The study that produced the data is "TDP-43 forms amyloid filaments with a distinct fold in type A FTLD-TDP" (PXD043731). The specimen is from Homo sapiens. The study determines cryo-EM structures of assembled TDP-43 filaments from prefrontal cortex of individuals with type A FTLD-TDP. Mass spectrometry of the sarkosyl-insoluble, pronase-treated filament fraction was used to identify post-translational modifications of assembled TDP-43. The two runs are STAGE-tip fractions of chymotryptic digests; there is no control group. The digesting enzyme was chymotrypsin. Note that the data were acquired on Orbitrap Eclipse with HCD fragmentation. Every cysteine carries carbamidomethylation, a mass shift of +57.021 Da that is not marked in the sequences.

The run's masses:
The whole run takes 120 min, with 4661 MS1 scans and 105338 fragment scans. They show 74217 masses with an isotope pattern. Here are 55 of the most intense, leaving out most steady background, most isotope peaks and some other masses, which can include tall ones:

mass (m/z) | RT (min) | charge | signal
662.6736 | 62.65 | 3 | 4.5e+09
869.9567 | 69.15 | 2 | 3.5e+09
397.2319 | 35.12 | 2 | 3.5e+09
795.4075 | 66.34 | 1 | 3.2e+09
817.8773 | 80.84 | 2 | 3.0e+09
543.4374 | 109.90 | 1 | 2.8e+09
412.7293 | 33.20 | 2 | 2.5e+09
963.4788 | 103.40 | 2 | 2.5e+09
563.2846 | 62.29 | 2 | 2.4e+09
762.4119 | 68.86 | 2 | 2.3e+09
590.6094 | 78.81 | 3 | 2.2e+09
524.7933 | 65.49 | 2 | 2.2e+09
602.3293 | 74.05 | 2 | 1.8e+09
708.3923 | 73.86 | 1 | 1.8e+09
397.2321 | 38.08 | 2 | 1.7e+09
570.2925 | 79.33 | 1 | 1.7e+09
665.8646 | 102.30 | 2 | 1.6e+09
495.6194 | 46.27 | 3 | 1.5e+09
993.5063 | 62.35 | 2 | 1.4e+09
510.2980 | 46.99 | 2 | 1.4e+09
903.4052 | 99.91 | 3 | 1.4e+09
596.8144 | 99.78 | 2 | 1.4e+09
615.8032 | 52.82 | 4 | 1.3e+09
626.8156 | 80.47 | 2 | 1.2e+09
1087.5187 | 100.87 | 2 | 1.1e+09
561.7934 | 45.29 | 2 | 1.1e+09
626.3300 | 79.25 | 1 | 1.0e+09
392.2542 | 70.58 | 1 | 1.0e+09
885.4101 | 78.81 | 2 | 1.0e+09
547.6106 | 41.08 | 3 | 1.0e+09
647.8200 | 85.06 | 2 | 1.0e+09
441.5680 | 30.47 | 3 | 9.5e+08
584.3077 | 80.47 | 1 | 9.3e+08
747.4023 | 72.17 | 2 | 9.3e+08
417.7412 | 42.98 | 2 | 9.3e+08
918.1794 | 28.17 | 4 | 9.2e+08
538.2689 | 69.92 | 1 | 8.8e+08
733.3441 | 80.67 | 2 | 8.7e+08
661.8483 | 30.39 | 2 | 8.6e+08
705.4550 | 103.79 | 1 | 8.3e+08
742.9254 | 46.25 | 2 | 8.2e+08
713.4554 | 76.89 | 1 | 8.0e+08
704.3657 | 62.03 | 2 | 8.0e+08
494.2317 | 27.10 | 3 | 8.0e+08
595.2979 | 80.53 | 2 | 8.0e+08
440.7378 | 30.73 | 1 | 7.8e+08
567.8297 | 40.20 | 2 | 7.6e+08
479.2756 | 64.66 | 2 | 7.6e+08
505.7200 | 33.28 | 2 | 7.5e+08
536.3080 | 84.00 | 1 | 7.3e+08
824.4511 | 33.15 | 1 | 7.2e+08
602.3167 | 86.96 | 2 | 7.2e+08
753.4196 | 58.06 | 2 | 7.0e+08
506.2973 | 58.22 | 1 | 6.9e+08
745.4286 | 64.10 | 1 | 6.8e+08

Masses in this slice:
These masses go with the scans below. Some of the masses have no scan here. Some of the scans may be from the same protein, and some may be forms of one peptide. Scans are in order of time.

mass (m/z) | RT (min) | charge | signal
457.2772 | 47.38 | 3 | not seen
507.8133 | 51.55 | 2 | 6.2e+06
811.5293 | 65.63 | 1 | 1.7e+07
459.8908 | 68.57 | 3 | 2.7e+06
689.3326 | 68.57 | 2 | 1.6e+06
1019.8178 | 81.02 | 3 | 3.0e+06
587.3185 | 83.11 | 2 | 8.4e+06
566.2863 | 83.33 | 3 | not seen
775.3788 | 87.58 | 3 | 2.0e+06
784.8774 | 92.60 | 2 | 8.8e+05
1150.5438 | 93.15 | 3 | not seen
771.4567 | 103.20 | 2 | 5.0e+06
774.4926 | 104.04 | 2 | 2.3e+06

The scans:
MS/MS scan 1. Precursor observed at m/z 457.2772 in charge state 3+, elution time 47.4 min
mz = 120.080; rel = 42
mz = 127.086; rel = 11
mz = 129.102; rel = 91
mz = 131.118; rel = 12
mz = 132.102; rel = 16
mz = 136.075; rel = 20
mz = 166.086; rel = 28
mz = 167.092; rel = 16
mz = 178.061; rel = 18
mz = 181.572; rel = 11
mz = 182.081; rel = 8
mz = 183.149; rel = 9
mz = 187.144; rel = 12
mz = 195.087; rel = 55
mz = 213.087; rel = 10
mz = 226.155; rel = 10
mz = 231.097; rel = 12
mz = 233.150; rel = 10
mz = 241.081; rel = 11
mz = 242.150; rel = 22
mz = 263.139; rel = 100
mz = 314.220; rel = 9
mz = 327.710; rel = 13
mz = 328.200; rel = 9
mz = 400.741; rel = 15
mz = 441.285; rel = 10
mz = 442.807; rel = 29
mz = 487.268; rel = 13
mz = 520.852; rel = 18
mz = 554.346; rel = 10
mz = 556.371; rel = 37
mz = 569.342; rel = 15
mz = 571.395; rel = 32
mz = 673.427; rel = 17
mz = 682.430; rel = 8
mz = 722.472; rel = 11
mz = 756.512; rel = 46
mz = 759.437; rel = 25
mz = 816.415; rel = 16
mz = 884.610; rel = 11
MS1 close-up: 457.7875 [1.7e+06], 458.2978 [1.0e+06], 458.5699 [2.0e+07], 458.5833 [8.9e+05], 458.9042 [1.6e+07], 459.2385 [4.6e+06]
Interpreted peaks: 132.102 -> y1 +L; 571.395 -> y5; 756.512 -> y7 +GK; 884.610 -> y8 +K; 442.807 -> y8++; 520.852 -> y10++ +GV; 556.371 -> y11++ +A; 441.285 -> y4-NH3; 241.081 -> b2-H2O; 231.097 -> a2; 314.220 -> KGK internal
Proposed peptide: EEAGVKGKLGRLL
Estimated confidence: secure
Protein: Diphosphoinositol polyphosphate phosphohydrolase 2 (NUDT4, Q9NZJ9) (or a close relative)

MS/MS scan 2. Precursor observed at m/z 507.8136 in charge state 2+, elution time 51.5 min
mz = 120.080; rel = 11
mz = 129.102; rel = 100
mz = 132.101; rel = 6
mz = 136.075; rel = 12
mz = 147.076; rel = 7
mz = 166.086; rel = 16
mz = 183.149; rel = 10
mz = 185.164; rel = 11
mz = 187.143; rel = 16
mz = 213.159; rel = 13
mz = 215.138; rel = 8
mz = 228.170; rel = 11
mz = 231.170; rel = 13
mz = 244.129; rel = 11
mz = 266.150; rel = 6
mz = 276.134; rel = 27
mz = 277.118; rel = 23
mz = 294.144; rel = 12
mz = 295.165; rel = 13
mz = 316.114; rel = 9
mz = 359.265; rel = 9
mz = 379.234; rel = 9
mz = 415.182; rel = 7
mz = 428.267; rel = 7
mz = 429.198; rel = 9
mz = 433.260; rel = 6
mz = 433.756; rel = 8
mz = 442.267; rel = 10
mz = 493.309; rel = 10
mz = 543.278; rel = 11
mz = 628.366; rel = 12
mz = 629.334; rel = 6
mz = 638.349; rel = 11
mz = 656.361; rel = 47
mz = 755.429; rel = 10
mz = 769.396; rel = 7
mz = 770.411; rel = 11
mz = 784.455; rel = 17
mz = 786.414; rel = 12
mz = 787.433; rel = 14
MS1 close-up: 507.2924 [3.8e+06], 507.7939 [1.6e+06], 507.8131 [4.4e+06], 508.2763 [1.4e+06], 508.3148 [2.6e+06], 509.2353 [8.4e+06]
Interpreted peaks: 132.101 -> y1 +L; 231.170 -> y2 +V; 359.265 -> y3 +K; 228.170 -> b2 +KV; 543.278 -> b5 +EDA; 656.361 -> b6 +I; 784.455 -> b7 +K; 442.267 -> b8++ +V; 213.159 -> y2-H2O; 638.349 -> b6-H2O; 433.260 -> b8-H2O++; 433.756 -> b8-NH3++; 628.366 -> a6; 316.114 -> EDA internal; 415.182 -> VEDA internal; 429.198 -> EDAI internal
Proposed peptide: KVEDAIKVL
Estimated confidence: secure
Protein: Diphosphoinositol polyphosphate phosphohydrolase 2 (NUDT4, Q9NZJ9) (or a close relative)

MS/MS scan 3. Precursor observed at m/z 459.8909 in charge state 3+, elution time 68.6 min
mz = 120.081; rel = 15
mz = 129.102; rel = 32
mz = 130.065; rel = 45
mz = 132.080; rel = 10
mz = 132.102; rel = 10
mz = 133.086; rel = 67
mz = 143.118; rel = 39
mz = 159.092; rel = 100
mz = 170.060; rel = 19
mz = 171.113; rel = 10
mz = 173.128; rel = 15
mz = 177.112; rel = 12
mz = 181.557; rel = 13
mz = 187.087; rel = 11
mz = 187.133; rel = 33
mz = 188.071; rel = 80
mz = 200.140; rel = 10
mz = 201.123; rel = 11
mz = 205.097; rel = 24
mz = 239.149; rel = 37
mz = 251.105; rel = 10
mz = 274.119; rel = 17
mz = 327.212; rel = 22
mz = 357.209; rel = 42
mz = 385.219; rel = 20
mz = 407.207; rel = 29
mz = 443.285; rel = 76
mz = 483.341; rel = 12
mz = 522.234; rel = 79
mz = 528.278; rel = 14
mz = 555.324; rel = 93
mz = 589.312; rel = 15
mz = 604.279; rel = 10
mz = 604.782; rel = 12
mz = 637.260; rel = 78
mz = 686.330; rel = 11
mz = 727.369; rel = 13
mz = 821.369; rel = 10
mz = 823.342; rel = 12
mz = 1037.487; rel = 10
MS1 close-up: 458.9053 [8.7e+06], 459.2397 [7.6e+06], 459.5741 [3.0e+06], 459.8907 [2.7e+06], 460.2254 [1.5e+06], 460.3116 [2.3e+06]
Interpreted peaks: 251.105 -> y2 +TM; 407.207 -> y3 +R; 522.234 -> y4 +D; 637.260 -> y5 +D; 823.342 -> y6 +W; 604.279 -> y9++ +RLD; 171.113 -> b2 +GI; 327.212 -> b3 +R; 555.324 -> b5 +LD; 143.118 -> a2; 385.219 -> RLD internal; 159.092 -> immonium W; 604.782 -> y9++ M+1
Proposed peptide: GIRLDWDDRTM
Estimated confidence: secure
Protein: Sodium/potassium-transporting ATPase subunit alpha-2 (ATP1A2, P50993)

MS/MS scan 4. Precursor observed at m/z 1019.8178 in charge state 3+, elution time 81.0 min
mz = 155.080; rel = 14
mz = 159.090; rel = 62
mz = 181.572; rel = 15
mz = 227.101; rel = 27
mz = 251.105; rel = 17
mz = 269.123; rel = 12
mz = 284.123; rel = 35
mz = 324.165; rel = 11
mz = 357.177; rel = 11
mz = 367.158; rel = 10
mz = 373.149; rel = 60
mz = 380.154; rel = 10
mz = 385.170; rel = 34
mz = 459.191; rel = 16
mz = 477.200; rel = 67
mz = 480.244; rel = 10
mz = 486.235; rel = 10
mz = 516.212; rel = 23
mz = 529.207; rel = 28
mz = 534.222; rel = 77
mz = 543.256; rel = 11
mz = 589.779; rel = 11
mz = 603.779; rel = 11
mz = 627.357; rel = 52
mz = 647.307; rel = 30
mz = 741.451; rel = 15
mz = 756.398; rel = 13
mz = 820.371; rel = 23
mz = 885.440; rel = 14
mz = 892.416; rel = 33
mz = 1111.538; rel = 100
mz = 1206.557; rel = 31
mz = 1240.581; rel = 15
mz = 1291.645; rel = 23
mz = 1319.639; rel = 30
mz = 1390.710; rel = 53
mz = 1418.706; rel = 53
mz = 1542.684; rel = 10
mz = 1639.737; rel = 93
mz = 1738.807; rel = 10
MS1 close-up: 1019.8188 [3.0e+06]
Interpreted peaks: 627.357 -> y7; 756.398 -> y8 +E; 885.440 -> y9 +E; 1111.538 -> y11 +PE; 1240.581 -> y12 +E; 1542.684 -> y16; 1639.737 -> y17 +P; 820.371 -> y17++; 1738.807 -> y18 +V; 892.416 -> b8; 1206.557 -> b10 +QW; 603.779 -> b10++; 1319.639 -> b11 +I; 1418.706 -> b12 +V; 1291.645 -> a11; 1390.710 -> a12; 155.080 -> PG internal; 227.101 -> EP internal; 269.123 -> PGGG internal; 284.123 -> EPG internal; 529.207 -> PGGGME internal; 543.256 -> DQWI internal; 159.090 -> immonium W
Proposed peptide: VSSSRYPDQWIVPGGGMEPEEEPGGAAVR
Estimated confidence: probable
Protein: Diphosphoinositol polyphosphate phosphohydrolase 2 (NUDT4, Q9NZJ9) (or a close relative)

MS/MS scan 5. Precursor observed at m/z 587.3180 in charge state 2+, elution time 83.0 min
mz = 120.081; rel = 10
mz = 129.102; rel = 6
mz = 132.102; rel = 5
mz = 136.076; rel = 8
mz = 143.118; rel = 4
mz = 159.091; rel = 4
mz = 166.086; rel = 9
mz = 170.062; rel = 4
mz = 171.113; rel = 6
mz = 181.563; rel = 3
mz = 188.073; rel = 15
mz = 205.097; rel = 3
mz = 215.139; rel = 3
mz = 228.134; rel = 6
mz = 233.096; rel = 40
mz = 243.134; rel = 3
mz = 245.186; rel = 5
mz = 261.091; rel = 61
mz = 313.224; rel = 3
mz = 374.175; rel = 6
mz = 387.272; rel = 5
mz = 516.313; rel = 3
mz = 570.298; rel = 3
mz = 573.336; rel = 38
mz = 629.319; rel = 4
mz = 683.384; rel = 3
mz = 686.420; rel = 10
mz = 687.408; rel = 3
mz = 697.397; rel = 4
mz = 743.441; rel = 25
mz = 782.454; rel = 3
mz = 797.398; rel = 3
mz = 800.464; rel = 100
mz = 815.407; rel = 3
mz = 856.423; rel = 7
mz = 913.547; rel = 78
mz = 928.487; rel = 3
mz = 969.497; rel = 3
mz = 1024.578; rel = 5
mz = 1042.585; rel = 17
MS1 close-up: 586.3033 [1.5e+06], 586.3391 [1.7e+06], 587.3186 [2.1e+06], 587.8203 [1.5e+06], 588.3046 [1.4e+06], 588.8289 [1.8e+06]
Interpreted peaks: 132.102 -> y1 +L; 387.272 -> y3 +RV; 516.313 -> y4 +E; 573.336 -> y5 +G; 686.420 -> y6 +L; 743.441 -> y7 +G; 800.464 -> y8 +G; 913.547 -> y9 +L; 1042.585 -> y10 +E; 261.091 -> b2 +ME; 374.175 -> b3 +L; 782.454 -> y8-H2O; 1024.578 -> y10-H2O; 233.096 -> a2; 143.118 -> LG-CO internal; 171.113 -> LG internal; 215.139 -> EL-CO internal; 228.134 -> LGG internal; 243.134 -> EL internal
Proposed peptide: MELGGLGERVL
Estimated confidence: secure
Protein: Sodium/potassium-transporting ATPase subunit alpha-2 (ATP1A2, P50993) (or a close relative)

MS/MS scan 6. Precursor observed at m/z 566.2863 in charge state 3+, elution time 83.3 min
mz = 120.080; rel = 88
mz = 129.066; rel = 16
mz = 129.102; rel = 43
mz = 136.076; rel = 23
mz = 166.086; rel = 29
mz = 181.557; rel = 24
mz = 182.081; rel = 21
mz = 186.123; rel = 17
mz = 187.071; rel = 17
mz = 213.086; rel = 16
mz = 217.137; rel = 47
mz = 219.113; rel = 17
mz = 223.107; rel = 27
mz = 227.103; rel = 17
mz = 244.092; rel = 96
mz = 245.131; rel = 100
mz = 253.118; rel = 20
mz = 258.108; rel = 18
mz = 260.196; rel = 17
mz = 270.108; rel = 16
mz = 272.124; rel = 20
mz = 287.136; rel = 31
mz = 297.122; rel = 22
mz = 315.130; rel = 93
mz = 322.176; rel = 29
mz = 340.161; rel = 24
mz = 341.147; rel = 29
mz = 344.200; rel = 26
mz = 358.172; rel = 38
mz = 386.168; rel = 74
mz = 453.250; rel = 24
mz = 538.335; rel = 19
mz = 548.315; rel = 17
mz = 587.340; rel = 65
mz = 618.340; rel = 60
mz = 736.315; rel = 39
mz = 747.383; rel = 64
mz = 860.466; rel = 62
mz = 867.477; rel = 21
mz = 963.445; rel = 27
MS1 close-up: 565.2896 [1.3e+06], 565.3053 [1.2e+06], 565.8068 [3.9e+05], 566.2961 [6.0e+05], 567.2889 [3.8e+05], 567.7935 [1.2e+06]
Interpreted peaks: 260.196 -> y2 +KL; 587.340 -> y5 +PTE; 736.315 -> b6; 963.445 -> b8 +LN; 120.080 -> immonium F
Proposed peptide: KFDTDELNFPTEKL
Estimated confidence: probable
Protein: Sodium/potassium-transporting ATPase subunit alpha-2 (ATP1A2, P50993)

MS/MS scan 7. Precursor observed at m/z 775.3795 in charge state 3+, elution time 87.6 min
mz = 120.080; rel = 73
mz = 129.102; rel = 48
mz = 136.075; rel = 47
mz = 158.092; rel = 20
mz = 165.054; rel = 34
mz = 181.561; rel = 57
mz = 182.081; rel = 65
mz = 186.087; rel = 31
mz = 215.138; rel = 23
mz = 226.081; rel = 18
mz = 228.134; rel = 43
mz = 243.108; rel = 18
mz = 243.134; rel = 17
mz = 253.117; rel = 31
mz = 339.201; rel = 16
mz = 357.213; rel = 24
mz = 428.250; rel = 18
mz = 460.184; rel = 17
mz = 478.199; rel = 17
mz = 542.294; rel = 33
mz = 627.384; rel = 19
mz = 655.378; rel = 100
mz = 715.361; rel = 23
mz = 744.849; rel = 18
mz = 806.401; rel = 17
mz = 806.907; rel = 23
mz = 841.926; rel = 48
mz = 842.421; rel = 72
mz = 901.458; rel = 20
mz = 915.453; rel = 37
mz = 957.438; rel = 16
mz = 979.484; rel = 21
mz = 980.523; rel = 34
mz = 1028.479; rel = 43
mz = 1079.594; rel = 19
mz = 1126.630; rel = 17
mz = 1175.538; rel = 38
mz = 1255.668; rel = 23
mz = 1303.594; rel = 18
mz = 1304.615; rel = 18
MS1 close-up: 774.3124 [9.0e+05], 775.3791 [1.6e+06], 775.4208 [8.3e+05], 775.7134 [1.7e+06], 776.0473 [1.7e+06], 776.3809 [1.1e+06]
Interpreted peaks: 182.081 -> y1 +Y; 253.117 -> y2 +A; 228.134 -> b2 +VQ; 542.294 -> b5 +GKE; 655.378 -> b6 +I; 980.523 -> b9 +PLD; 806.401 -> b14++; 841.926 -> b15++ +A; 915.453 -> b16++ +F; 979.484 -> b17++ +Q; 478.199 -> y4-NH3; 627.384 -> a6; 158.092 -> QG-CO internal; 186.087 -> QG internal; 215.138 -> EI-CO internal; 243.108 -> QN internal; 243.134 -> EI internal; 357.213 -> LDK internal; 428.250 -> GKEI internal; 120.080 -> immonium F; 136.075 -> immonium Y; 806.907 -> b14++ M+1; 842.421 -> b15++ M+1
Proposed peptide: VQGKEIPLDKEMQDAFQNAY
Estimated confidence: secure
Protein: Sodium/potassium-transporting ATPase subunit alpha-2 (ATP1A2, P50993)

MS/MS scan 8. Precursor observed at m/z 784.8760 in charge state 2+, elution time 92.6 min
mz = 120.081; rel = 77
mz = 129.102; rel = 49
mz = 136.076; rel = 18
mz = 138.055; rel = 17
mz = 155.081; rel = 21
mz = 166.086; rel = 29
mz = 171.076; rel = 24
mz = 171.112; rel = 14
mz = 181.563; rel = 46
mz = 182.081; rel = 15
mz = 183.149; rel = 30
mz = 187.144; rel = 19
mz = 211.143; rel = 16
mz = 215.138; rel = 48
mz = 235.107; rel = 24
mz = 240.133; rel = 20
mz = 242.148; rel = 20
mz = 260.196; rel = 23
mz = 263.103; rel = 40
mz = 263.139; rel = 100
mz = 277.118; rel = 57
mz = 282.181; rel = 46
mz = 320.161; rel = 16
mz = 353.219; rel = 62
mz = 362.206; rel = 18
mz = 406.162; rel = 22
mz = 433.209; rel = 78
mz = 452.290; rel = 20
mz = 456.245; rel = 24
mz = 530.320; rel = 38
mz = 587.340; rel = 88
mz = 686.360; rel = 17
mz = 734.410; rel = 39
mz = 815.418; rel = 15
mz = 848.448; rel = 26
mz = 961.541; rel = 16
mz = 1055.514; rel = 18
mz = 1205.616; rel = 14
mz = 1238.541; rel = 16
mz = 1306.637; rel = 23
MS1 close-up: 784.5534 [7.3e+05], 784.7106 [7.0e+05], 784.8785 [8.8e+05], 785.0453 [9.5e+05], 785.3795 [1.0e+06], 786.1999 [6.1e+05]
Interpreted peaks: 260.196 -> y2 +KL; 587.340 -> y5 +PTE; 734.410 -> y6 +F; 848.448 -> y7 +N; 961.541 -> y8 +L; 1205.616 -> y10 +DE; 1306.637 -> y11 +T; 263.103 -> b2 +FD; 235.107 -> a2; 456.245 -> PTEK internal; 120.081 -> immonium F
Proposed peptide: FDTDELNFPTEKL
Estimated confidence: secure
Protein: Sodium/potassium-transporting ATPase subunit alpha-2 (ATP1A2, P50993)

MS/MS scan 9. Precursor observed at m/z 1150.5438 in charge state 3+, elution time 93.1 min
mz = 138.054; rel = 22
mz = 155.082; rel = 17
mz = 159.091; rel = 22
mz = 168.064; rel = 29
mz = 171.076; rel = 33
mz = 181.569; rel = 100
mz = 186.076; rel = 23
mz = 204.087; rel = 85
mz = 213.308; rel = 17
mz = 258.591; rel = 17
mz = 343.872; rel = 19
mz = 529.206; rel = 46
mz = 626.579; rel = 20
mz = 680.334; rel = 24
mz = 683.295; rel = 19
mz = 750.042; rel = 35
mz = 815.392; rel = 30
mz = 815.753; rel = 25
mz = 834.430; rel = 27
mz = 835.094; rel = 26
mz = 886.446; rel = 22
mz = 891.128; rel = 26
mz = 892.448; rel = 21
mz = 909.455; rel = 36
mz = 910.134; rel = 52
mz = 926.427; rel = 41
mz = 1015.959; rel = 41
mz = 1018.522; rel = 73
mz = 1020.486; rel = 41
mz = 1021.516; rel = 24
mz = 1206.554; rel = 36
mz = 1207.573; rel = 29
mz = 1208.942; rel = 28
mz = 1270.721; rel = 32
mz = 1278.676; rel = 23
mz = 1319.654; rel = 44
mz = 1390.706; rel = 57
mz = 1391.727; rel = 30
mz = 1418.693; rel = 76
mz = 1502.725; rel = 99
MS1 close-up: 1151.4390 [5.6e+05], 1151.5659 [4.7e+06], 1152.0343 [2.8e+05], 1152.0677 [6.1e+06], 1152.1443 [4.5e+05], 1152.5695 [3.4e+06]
Interpreted peaks: 1018.522 -> y10; 1502.725 -> y14; 1015.959 -> y20++; 680.334 -> b6; 1020.486 -> b9 +PDQ; 1206.554 -> b10 +W; 1319.654 -> b11 +I; 1418.693 -> b12 +V; 815.392 -> b15++ +PGG; 1390.706 -> a12; 529.206 -> PGGGME internal; 159.091 -> immonium W
Proposed peptide: VSSSRYPDQWIVPGGGMEPEEEPGGAAVREVY as its M+1 isotope
Estimated confidence: probable
Protein: Diphosphoinositol polyphosphate phosphohydrolase 2 (NUDT4, Q9NZJ9) (or a close relative)

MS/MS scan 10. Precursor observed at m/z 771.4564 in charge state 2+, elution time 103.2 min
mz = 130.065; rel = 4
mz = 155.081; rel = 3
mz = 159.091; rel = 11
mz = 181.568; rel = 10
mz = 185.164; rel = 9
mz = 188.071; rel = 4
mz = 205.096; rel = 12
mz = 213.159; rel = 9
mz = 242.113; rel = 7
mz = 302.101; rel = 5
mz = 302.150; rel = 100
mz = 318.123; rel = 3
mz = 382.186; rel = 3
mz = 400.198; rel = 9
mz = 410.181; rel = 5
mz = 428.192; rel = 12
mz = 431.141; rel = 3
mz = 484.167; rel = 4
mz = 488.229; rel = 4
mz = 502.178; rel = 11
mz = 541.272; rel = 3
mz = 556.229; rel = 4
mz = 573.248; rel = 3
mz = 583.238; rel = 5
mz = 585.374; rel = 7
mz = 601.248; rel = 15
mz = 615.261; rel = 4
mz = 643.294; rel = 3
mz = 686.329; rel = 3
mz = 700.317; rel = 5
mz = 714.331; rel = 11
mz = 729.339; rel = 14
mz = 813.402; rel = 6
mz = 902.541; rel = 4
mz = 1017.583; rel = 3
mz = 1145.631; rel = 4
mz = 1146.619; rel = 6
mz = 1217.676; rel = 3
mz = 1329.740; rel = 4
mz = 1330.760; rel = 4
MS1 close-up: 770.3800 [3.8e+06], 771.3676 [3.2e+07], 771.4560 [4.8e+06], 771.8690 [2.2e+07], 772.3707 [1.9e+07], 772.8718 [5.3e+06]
Interpreted peaks: 585.374 -> y5; 902.541 -> y8 +GFL; 1145.631 -> y10 +EN; 1329.740 -> y12 +LA; 213.159 -> b2 +VI; 185.164 -> a2
Proposed peptide: VILAENGFLPSRLL
Estimated confidence: probable
Protein: Sodium/potassium-transporting ATPase subunit alpha-2 (ATP1A2, P50993)

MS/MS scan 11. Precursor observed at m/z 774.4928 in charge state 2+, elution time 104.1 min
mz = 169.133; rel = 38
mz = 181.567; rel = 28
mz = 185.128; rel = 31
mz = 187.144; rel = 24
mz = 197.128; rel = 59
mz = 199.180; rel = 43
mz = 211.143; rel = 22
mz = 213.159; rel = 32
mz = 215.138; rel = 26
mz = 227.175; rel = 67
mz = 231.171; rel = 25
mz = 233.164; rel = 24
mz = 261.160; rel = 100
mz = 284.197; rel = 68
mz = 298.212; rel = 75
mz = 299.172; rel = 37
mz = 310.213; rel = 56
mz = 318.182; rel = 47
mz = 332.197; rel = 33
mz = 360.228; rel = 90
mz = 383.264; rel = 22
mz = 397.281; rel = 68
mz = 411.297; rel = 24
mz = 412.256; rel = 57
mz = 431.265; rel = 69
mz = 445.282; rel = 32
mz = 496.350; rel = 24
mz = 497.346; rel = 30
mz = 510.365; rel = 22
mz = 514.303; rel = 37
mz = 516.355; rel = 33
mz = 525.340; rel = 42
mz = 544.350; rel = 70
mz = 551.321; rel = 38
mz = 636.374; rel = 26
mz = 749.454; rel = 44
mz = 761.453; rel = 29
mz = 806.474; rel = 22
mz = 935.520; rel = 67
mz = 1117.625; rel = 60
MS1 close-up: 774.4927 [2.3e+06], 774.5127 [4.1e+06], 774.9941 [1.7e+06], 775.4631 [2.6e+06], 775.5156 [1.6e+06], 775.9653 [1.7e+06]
Interpreted peaks: 227.175 -> b2 +II; 298.212 -> b3 +A; 412.256 -> b4 +N; 525.340 -> b5 +I; 199.180 -> a2; 497.346 -> a5
Proposed peptide: IIANIPLPLGTVTIL
Estimated confidence: probable
Protein: Sodium/potassium-transporting ATPase subunit alpha-2 (ATP1A2, P50993) (or a close relative)

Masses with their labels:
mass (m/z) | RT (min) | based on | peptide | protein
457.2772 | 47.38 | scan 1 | EEAGVKGKLGRLL | NUDT4 (or a close relative)
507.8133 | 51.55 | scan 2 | KVEDAIKVL | NUDT4 (or a close relative)
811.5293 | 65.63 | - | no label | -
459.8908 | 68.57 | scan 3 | GIRLDWDDRTM | ATP1A2
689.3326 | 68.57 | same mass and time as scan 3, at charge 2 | GIRLDWDDRTM | ATP1A2
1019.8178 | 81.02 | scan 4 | VSSSRYPDQWIVPGGGMEPEEEPGGAAVR | NUDT4 (or a close relative)
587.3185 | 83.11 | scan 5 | MELGGLGERVL | ATP1A2 (or a close relative)
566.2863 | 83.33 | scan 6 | KFDTDELNFPTEKL | ATP1A2
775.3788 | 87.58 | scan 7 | VQGKEIPLDKEMQDAFQNAY | ATP1A2
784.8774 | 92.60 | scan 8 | FDTDELNFPTEKL | ATP1A2
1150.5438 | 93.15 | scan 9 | VSSSRYPDQWIVPGGGMEPEEEPGGAAVREVY as its M+1 isotope | NUDT4 (or a close relative)
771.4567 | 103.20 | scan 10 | VILAENGFLPSRLL | ATP1A2
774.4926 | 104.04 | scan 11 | IIANIPLPLGTVTIL | ATP1A2 (or a close relative)

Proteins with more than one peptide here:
- Scans 1, 2, 4 and 9: 4 peptides of Diphosphoinositol polyphosphate phosphohydrolase 2 (NUDT4, Q9NZJ9). These scans cover residues 37-81 and 121-129 of its 180 residues. Each could also come from a close relative.
- Scans 3, 5, 6, 7, 8, 10 and 11: 7 peptides of Sodium/potassium-transporting ATPase subunit alpha-2 (ATP1A2, P50993). These scans cover residues 520-550, 567-580, 791-805 and 868-892 of its 1020 residues. 2 of the peptides could also come from a close relative.